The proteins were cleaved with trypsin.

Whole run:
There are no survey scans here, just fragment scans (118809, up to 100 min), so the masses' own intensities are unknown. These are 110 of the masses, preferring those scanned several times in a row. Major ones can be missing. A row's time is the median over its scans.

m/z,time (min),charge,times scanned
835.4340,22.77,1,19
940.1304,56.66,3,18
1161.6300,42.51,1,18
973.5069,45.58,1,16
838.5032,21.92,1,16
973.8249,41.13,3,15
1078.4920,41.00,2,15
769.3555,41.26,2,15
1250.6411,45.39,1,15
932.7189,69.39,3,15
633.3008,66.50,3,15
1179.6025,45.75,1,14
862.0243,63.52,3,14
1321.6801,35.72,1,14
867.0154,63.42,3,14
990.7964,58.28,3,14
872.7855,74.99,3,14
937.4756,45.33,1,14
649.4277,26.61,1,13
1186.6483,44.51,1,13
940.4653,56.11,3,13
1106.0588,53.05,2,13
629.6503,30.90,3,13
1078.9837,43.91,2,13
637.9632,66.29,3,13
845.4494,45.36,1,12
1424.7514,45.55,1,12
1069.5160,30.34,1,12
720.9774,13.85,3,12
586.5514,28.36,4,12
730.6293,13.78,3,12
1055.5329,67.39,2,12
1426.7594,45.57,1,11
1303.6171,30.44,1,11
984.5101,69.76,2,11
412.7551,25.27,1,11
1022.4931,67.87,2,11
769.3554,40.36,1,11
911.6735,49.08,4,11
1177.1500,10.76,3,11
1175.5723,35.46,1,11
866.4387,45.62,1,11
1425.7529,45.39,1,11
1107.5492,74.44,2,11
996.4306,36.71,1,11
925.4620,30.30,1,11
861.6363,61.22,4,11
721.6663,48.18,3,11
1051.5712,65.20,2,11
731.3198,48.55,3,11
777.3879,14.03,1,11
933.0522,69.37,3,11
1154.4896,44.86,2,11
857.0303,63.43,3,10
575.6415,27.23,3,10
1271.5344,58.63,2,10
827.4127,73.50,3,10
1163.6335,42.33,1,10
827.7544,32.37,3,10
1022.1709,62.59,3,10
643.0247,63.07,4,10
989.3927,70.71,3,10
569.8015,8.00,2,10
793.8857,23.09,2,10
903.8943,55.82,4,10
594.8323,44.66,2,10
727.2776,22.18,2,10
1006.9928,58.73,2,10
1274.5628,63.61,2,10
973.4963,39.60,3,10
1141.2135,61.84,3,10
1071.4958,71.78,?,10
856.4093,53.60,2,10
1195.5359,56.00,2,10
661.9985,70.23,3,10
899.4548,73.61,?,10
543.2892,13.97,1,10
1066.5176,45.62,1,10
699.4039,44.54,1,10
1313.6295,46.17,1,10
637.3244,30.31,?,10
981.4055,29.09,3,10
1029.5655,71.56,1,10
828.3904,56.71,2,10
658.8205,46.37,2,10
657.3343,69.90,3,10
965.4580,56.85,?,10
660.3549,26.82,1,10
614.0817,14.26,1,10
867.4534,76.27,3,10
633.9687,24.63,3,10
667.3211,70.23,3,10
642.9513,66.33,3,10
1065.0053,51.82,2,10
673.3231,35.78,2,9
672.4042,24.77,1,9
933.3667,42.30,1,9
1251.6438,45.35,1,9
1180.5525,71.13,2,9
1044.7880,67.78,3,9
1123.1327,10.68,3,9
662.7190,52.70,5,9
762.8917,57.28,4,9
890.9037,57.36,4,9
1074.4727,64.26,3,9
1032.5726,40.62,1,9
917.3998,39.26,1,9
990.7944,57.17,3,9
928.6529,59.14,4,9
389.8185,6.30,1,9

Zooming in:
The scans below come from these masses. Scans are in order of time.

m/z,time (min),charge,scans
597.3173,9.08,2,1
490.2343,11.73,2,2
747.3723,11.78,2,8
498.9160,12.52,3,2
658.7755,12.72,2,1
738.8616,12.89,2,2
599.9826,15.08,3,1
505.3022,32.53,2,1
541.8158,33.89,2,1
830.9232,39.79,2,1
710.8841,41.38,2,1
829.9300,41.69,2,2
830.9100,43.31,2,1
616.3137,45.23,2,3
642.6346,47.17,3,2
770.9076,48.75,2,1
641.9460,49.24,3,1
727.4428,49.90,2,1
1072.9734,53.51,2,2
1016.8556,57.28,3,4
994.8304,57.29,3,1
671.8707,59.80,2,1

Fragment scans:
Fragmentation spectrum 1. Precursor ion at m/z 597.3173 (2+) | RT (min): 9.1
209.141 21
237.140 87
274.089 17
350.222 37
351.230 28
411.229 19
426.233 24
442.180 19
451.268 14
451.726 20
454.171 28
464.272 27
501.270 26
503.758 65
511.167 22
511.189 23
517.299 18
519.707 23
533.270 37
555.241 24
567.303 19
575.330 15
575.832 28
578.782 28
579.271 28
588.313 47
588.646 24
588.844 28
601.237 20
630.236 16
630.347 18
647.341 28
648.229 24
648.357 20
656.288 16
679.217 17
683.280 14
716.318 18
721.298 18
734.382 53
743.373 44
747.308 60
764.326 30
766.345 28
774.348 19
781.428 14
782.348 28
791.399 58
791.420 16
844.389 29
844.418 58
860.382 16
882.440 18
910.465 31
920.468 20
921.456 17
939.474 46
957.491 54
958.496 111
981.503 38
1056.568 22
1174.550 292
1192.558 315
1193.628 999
Peak annotations:
743.373,y6
844.418,y7
957.491,y8
1056.568,y9
350.222,b3
451.268,b4
781.428,b7
910.465,b8
939.474,y8-H2O
209.141,a2
588.313,prec-H2O(2+)
1193.628,prec
Candidate peptides: {"HVITTQTEHK": 0.90}

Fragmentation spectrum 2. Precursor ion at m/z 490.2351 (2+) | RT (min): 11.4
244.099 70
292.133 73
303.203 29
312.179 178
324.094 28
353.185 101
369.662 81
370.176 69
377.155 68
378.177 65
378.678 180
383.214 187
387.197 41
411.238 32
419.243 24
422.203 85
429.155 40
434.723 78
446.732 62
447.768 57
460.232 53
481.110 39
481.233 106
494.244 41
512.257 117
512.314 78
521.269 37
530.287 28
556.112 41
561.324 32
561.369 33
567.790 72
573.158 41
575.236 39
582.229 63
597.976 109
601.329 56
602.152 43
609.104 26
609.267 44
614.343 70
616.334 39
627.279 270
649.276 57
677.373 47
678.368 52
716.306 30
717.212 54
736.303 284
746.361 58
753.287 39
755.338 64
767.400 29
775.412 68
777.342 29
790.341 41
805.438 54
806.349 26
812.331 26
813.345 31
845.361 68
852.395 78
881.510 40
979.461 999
Peak annotations:
312.179,y2
383.214,y3
512.257,y4
627.279,y5
755.338,y6
378.177,y6(2+)
434.723,y7(2+)
353.185,b3
494.244,y4-H2O
609.267,y5-H2O
369.662,y6-NH3(2+)
481.233,prec-H2O(2+)
979.461,prec
Candidate peptides: {"[Gln->pyro-Glu]-QIQDEAHR": 0.99}

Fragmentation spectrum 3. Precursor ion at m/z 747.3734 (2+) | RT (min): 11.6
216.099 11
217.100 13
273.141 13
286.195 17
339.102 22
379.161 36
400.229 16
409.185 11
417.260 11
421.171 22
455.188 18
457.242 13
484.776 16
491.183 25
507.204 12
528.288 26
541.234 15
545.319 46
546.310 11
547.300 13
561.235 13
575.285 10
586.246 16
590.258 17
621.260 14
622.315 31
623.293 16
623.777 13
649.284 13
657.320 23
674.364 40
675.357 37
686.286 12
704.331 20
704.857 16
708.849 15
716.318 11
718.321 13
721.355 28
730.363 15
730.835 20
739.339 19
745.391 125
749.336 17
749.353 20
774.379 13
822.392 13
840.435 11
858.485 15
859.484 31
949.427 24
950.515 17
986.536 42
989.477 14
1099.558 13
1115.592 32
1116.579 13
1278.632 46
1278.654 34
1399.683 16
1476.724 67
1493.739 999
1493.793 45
Peak annotations:
417.260,y3
545.319,y4
674.364,y5
745.391,y6
858.485,y7
986.536,y8
1115.592,y9
1278.654,y10
216.099,b2
379.161,b3
749.353,b6
949.427,b8
400.229,y3-NH3
528.288,y4-NH3
484.776,y8-H2O(2+)
491.183,b4-NH3
721.355,a6
1493.739,prec
Candidate peptides: {"SQYEQLAEQNRK": 0.99}

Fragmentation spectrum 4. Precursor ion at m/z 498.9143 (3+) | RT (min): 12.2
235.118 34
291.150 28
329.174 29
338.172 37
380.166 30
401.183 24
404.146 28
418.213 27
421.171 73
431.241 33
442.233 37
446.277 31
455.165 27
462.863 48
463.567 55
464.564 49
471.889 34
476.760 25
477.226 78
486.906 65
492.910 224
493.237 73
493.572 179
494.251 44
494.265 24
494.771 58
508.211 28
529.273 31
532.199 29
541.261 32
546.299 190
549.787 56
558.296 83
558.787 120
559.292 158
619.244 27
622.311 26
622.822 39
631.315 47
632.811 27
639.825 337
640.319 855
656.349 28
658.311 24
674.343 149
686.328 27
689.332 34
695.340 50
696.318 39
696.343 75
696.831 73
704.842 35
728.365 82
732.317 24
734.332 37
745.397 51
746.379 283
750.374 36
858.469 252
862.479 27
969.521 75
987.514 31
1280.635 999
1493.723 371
Against scan 3, this peptide measures about 0.99 Da heavier. Shifted by that mass: scan 3's y4 to 546.299, y6 to 746.379, y8 to 987.514.
Peak annotations:
546.299,y4
338.172,y5(2+)
746.379,y6
987.514,y8
494.265,y8(2+)
558.787,y9(2+)
640.319,y10(2+)
529.273,y4-NH3
658.311,y5-NH3
329.174,y5-H2O(2+)
728.365,y6-H2O
969.521,y8-H2O
549.787,y9-H2O(2+)
631.315,y10-H2O(2+)
695.340,y11-H2O(2+)
619.244,b5-NH3
732.317,b6-NH3
492.910,prec-H2O(3+)
493.237,prec-NH3(3+)
421.171,int QYE
442.233,int EQLA
559.292,y9(2+)+i
Candidate peptides: {"SQYEQLAEQN[Deamidated]RK": 0.70, "SQYEQLAEQ[Deamidated]NRK": 0.25}
Same sequence; the site is what is uncertain.

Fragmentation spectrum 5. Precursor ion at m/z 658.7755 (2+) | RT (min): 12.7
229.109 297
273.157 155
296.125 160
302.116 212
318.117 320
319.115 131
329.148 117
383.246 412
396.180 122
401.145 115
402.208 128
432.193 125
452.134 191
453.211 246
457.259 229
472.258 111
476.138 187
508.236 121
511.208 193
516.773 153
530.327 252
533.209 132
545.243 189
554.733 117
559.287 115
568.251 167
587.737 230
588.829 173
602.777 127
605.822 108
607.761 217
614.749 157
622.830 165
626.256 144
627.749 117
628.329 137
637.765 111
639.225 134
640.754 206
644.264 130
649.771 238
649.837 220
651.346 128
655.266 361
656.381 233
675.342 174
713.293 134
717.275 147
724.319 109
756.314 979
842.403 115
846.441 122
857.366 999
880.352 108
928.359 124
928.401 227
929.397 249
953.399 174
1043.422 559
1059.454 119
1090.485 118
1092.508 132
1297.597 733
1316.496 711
Peak annotations:
453.211,y3
655.266,y5
756.314,y6
857.366,y7
928.401,y8
1043.422,y9
587.737,y10(2+)
614.749,y11-NH3(2+)
644.264,b7-H2O
649.771,prec-H2O(2+)
929.397,y8+i
Candidate peptides: {"AAMDATTSDYDR": 0.99}

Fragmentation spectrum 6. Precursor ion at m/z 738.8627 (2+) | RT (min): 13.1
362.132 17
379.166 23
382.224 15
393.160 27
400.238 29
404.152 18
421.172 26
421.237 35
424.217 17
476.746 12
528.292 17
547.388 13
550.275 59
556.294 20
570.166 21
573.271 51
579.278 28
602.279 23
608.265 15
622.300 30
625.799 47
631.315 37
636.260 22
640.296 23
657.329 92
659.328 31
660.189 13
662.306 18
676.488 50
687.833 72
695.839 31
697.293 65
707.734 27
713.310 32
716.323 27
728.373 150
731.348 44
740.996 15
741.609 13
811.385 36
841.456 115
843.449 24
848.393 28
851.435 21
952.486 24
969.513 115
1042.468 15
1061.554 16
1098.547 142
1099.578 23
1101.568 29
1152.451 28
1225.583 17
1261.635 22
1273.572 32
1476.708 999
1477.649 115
Relative to scan 3, this peptide measures about 17.02 Da lighter. Shared peaks include that scan's b3. Shifted by that mass: that scan's y3 to 400.238, y4 to 528.292, y5 to 657.329, y6 to 728.373, y7 to 841.456.
Peak annotations:
400.238,y3
528.292,y4
657.329,y5
728.373,y6
841.456,y7
421.237,y7(2+)
969.513,y8
1098.547,y9
1261.635,y10
631.315,y10(2+)
379.166,b3
636.260,b5
382.224,y3-H2O
640.296,y5-NH3
952.486,y8-NH3
476.746,y8-NH3(2+)
622.300,y10-H2O(2+)
362.132,b3-NH3
731.348,b6-H2O
1476.708,prec
421.172,int QYE
Candidate peptides: {"SQYEQLAEQN[Ammonia-loss]RK": 0.55, "SQYEQLAEQ[Ammonia-loss]NRK": 0.15}
Same sequence; the site is what is uncertain.

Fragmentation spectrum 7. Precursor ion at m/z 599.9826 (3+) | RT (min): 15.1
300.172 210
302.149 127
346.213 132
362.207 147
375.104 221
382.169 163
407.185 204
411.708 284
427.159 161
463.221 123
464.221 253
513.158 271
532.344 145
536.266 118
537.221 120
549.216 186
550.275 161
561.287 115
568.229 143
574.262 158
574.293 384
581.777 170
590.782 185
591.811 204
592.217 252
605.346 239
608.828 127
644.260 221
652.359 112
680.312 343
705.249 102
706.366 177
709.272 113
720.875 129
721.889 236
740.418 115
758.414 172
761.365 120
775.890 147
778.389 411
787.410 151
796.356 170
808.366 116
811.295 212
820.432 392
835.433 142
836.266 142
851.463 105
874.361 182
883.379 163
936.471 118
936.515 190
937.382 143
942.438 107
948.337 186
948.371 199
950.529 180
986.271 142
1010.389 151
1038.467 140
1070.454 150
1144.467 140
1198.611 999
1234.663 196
Peak annotations:
362.207,y3
851.463,y7
950.529,y8
820.432,y15(2+)
680.312,b7
775.890,b15(2+)
Candidate peptides: {"ASQAAHNPAVFVDKNTK": 0.80}

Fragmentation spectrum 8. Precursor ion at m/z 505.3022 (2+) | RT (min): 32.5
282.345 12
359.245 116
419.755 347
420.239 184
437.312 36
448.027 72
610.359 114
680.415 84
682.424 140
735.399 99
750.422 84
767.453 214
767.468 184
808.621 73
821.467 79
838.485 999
Peak annotations:
359.245,y3
680.415,y6
767.453,y7
838.485,y8
419.755,y8(2+)
750.422,y7-NH3
821.467,y8-NH3
Candidate peptides: {"GLASLAHIAR as its M+1 isotope": 0.85}

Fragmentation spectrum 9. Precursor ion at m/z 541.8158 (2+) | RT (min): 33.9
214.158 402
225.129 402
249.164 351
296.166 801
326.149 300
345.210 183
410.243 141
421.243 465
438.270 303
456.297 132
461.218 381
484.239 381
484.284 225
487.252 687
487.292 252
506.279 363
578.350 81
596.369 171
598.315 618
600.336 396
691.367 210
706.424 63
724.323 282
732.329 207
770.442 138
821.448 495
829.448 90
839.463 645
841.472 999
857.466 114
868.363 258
Peak annotations:
487.252,y5
600.336,y6
770.442,y8
841.472,y9
421.243,y9(2+)
839.463,b9
706.424,b8-H2O
821.448,b9-H2O
214.158,a2
Candidate peptides: {"QIAGLIGADPK": 0.99}

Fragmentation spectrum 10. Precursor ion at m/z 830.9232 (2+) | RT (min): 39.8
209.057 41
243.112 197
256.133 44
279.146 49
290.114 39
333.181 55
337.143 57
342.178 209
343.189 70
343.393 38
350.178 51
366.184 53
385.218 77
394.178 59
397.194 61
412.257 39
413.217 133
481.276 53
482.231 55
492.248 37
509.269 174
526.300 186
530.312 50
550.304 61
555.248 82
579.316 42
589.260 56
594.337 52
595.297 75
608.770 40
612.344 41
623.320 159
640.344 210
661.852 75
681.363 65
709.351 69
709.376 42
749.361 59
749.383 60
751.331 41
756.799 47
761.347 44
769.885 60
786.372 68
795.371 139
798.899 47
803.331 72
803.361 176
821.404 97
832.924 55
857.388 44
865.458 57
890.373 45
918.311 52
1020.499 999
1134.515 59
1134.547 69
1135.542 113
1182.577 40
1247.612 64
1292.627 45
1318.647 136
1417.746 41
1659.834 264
Peak annotations:
333.181,y3
579.316,y5
1020.499,y9
1134.547,y10
1247.612,y11
1318.647,y12
1417.746,y13
709.376,y13(2+)
243.112,b2
342.178,b3
413.217,b4
526.300,b5
640.344,b6
509.269,b5-NH3
623.320,b6-NH3
385.218,a4
821.404,prec-H2O(2+)
1659.834,prec
412.257,int QVAL
1135.542,y10+i
Candidate peptides: {"NQVALNPQ[Deamidated]NTVFDAK as its M+1 isotope": 0.90}

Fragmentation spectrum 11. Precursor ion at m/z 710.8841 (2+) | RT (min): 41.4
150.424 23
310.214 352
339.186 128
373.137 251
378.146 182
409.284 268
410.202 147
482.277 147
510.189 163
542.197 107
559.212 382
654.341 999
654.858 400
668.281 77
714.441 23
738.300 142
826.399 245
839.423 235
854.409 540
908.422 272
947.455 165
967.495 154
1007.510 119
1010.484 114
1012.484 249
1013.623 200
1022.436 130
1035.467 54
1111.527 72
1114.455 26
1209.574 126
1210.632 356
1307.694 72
Peak annotations:
826.399,y7
1012.484,y8
1210.632,y10
1307.694,y11
654.341,y11(2+)
310.214,b3
409.284,b4
839.423,b7
967.495,b8
373.137,int DEQ
482.277,int PVVW
Candidate peptides: {"IPVVWDEQHIGK": 0.99}

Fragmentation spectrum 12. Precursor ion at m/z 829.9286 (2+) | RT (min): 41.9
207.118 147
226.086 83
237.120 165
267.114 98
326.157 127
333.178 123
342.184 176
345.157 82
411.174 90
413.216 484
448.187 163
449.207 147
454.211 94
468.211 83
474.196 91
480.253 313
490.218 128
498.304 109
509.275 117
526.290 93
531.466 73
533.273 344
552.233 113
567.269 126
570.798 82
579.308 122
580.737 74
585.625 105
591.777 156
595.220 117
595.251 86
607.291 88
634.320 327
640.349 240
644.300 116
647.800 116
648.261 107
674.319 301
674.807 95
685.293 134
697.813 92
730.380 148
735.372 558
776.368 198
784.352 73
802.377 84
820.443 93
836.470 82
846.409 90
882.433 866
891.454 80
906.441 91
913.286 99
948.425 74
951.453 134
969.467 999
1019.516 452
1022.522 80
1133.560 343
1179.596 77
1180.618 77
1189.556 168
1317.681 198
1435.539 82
Peak annotations:
333.178,y3
480.253,y4
579.308,y5
1019.516,y9
1133.560,y10
1317.681,y12
342.184,b3
413.216,b4
526.290,b5
640.349,b6
1179.596,b11
226.086,b2-NH3
509.275,b5-NH3
498.304,a5
Candidate peptides: {"NQVALNPQNTVFDAK": 0.99}

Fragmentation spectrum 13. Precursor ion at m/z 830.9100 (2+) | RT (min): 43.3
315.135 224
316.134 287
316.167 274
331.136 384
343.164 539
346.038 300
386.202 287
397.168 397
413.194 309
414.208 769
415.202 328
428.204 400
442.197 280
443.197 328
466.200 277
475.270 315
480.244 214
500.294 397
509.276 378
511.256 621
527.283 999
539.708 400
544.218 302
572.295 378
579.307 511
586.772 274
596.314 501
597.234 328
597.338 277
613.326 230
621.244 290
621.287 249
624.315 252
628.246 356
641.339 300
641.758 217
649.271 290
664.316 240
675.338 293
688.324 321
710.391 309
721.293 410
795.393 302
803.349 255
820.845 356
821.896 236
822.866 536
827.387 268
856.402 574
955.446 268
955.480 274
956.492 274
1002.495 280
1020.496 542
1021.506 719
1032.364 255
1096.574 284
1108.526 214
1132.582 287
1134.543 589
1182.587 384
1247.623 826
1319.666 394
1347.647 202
Peak annotations:
480.244,y4
579.307,y5
795.393,y7
1020.496,y9
1134.543,y10
1247.623,y11
624.315,y11(2+)
343.164,b3
527.283,b5
1002.495,y9-H2O
397.168,b4-NH3
509.276,b5-H2O
821.896,prec-H2O(2+)
688.324,int PQN[Deamidated]TVF
Candidate peptides: {"N[Deamidated]QVALNPQN[Deamidated]TVFDAK": 0.45, "NQ[Deamidated]VALNPQN[Deamidated]TVFDAK": 0.30, "N[Deamidated]QVALNPQ[Deamidated]NTVFDAK": 0.10, "NQ[Deamidated]VALNPQ[Deamidated]NTVFDAK": 0.10}
Same sequence; the site is what is uncertain.

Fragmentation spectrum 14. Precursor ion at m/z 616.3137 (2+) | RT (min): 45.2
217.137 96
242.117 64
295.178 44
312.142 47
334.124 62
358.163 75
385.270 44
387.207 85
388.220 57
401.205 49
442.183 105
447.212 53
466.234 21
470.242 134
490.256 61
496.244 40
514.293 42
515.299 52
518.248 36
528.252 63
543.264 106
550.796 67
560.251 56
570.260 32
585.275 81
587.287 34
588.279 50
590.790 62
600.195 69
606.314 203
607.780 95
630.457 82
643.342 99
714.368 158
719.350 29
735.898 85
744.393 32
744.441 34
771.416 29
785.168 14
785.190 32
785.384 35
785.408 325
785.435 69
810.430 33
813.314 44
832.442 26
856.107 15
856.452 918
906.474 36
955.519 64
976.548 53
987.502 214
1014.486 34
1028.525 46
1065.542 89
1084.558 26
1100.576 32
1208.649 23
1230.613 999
Peak annotations:
514.293,y4
643.342,y5
714.368,y6
785.408,y7
856.452,y8
987.502,y9
1100.576,y10
550.796,y10(2+)
447.212,b4
518.248,b5
358.163,b3-H2O
217.137,a2
387.207,int LMAA
Candidate peptides: {"MLMAAAEELPR": 0.99}

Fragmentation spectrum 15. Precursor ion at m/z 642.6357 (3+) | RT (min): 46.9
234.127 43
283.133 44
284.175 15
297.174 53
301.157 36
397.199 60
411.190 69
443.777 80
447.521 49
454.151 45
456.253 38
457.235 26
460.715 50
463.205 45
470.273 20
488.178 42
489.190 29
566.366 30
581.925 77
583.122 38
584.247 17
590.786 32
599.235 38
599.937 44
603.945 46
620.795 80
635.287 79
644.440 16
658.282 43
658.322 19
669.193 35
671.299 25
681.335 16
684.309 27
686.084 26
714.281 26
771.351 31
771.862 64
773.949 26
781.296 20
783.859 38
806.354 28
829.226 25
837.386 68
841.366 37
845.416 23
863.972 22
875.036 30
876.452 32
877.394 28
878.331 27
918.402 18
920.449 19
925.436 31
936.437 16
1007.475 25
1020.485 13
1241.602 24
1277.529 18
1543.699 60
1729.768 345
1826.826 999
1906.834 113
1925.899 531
Peak annotations:
284.175,y2
620.795,y10(2+)
771.351,y13(2+)
1729.768,y15
1826.826,y16
460.715,b9(2+)
635.287,b12(2+)
918.402,y7-NH3
1925.899,prec
584.247,int PHAYD
Candidate peptides: {"VPGMSDVPHAYDELMHK": 0.90}

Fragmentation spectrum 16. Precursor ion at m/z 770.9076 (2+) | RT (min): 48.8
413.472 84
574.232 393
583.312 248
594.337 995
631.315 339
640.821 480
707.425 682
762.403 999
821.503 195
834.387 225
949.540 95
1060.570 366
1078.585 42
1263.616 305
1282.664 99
Peak annotations:
594.337,y5
707.425,y6
949.540,y8
1078.585,y9
583.312,y10(2+)
640.821,y11(2+)
834.387,b7
1060.570,y9-H2O
1263.616,y11-NH3
762.403,prec-NH3(2+)
Candidate peptides: {"IFDSEEILAGYKR": 0.99}

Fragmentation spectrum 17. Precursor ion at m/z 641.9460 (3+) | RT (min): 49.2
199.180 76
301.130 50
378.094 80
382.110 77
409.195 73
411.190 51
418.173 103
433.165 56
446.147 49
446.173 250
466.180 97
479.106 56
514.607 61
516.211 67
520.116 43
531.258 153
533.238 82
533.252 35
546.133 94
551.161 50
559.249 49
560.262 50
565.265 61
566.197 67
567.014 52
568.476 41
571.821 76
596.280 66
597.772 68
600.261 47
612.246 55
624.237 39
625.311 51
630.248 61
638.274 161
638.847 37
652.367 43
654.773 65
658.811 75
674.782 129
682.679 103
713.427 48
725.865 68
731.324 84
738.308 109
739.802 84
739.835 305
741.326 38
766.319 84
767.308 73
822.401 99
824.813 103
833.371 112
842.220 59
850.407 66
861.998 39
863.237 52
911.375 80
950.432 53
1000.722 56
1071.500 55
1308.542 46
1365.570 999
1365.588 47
Peak annotations:
766.319,y5
950.432,y7
533.238,y8(2+)
1308.542,y10
654.773,y10(2+)
1365.570,y11
739.835,y12(2+)
446.173,b4
559.249,b5
674.782,y11-NH3(2+)
731.324,y12-NH3(2+)
418.173,a4
531.258,a5
Candidate peptides: {"GSDWLGDQDAIHYMC[Carbamidomethyl]R": 0.90}

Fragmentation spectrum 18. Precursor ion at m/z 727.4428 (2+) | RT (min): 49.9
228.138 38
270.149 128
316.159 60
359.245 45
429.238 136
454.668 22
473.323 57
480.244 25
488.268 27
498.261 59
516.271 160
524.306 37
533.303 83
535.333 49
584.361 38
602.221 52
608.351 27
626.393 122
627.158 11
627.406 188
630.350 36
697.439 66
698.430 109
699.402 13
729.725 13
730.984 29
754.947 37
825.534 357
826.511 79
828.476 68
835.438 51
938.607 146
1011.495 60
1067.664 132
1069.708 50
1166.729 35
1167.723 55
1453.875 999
Peak annotations:
359.245,y3
626.393,y6
697.439,y7
825.534,y8
938.607,y9
1067.664,y10
1166.729,y11
516.271,b5
828.476,b8
270.149,b3-H2O
498.261,b5-H2O
1453.875,prec
429.238,int SLVE
Candidate peptides: {"SSLVEIKAPGIIAR": 0.99}

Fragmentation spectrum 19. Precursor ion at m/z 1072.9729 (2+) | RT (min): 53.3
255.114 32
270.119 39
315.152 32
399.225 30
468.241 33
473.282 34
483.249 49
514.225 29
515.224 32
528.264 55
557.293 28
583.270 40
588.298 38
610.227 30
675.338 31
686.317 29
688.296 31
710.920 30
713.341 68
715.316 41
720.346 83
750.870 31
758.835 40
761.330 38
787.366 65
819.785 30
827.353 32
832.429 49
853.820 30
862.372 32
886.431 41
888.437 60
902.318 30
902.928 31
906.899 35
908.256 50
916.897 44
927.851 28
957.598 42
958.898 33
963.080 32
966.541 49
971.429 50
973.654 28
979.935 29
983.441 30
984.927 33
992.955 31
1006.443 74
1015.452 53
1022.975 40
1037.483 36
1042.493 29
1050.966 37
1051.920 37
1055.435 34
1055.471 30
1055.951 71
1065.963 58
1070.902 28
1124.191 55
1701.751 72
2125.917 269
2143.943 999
Peak annotations:
270.119,y2
720.346,y6
1037.483,y9
1701.751,y15
979.935,y17(2+)
906.899,y16-H2O(2+)
971.429,y17-NH3(2+)
Candidate peptides: {"WQEGNVFSC[Carbamidomethyl]SVMHEALHN": 0.65}

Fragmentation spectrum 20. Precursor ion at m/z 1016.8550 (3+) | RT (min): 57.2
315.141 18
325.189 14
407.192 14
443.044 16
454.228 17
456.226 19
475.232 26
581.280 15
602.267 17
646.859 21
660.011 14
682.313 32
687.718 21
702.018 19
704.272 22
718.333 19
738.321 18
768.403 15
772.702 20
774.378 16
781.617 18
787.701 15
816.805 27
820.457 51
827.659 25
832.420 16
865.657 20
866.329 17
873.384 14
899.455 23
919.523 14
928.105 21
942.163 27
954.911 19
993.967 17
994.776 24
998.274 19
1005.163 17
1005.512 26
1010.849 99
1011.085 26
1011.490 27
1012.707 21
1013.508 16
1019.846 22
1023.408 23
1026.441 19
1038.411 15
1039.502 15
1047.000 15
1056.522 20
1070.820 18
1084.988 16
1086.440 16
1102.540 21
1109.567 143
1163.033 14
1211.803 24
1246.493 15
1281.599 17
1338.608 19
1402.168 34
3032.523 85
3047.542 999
Peak annotations:
820.457,y7
919.523,y8
1109.567,y19(2+)
454.228,b4
718.333,b6
1402.168,b24(2+)
1056.522,b18-H2O(2+)
1010.849,prec-H2O(3+)
Candidate peptides: {"EPQVYTLPPSREEMTKN[Deamidated]QVSLTC[Carbamidomethyl]LVK": 0.35, "EPQVYTLPPSREEMTKNQ[Deamidated]VSLTC[Carbamidomethyl]LVK": 0.20}
Same sequence; the site is what is uncertain.

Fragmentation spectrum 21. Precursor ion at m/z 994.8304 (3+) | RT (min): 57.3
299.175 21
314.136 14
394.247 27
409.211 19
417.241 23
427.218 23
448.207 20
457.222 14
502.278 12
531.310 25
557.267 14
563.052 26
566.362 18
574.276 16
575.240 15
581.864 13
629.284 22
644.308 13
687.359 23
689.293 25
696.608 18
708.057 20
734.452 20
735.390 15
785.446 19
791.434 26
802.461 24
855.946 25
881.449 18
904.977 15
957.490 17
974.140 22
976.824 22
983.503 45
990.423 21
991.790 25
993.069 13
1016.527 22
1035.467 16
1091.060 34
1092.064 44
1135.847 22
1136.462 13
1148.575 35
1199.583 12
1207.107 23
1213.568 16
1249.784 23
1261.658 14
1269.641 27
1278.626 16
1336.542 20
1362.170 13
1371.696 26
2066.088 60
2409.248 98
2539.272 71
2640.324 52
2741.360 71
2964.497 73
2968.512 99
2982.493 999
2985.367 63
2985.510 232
Peak annotations:
394.247,y6(2+)
502.278,y8(2+)
791.434,y13(2+)
2066.088,y17
1091.060,y18(2+)
1148.575,y19(2+)
2409.248,y20
1269.641,y21(2+)
574.276,b5
687.359,b6
1362.170,y23-NH3(2+)
427.218,b4-H2O
2982.493,prec
Candidate peptides: {"ELTTEIDN[Deamidated]NIEQISSYKSEITELRR": 0.50, "ELTTEIDNNIEQ[Deamidated]ISSYKSEITELRR": 0.35, "ELTTEIDNN[Deamidated]IEQISSYKSEITELRR": 0.05}
Same sequence; the site is what is uncertain.

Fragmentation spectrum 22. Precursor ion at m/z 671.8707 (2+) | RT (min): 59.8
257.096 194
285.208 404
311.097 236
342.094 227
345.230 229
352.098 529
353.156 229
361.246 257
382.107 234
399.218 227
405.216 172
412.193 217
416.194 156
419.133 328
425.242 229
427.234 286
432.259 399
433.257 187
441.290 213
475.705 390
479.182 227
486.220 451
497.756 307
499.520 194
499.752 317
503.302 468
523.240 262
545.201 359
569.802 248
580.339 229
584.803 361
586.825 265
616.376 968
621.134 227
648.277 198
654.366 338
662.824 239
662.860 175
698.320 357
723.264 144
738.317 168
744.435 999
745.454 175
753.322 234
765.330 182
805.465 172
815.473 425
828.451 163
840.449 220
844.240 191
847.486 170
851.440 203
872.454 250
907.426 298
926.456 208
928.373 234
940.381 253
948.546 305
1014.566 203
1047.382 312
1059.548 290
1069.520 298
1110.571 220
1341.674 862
Peak annotations:
345.230,y3
432.259,y4
503.302,y5
616.376,y6
744.435,y7
815.473,y8
1059.548,y10
586.825,y11(2+)
399.218,b4
840.449,b8
662.860,prec-H2O(2+)
Candidate peptides: {"GLLDEAQLASLGR": 0.99}

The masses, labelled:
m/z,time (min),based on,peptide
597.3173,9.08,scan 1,HVITTQTEHK
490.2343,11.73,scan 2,[Gln->pyro-Glu]-QIQDEAHR
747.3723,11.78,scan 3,SQYEQLAEQNRK
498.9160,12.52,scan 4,SQYEQLAEQN[Deamidated]RK (site uncertain)
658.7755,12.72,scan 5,AAMDATTSDYDR
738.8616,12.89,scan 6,SQYEQLAEQN[Ammonia-loss]RK (uncertain)
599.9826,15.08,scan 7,ASQAAHNPAVFVDKNTK (uncertain)
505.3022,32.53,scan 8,GLASLAHIAR as its M+1 isotope
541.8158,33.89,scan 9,QIAGLIGADPK
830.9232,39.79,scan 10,NQVALNPQ[Deamidated]NTVFDAK as its M+1 isotope
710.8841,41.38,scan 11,IPVVWDEQHIGK
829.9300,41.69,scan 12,NQVALNPQNTVFDAK
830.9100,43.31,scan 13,N[Deamidated]QVALNPQN[Deamidated]TVFDAK (site uncertain)
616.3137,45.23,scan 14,MLMAAAEELPR
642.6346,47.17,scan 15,VPGMSDVPHAYDELMHK
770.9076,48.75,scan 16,IFDSEEILAGYKR
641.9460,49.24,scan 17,GSDWLGDQDAIHYMC[Carbamidomethyl]R
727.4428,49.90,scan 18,SSLVEIKAPGIIAR
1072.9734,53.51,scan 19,WQEGNVFSC[Carbamidomethyl]SVMHEALHN (uncertain)
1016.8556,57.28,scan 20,EPQVYTLPPSREEMTKN[Deamidated]QVSLTC[Carbamidomethyl]LVK (only a guess)
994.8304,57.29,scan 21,ELTTEIDN[Deamidated]NIEQISSYKSEITELRR (site uncertain)
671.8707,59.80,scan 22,GLLDEAQLASLGR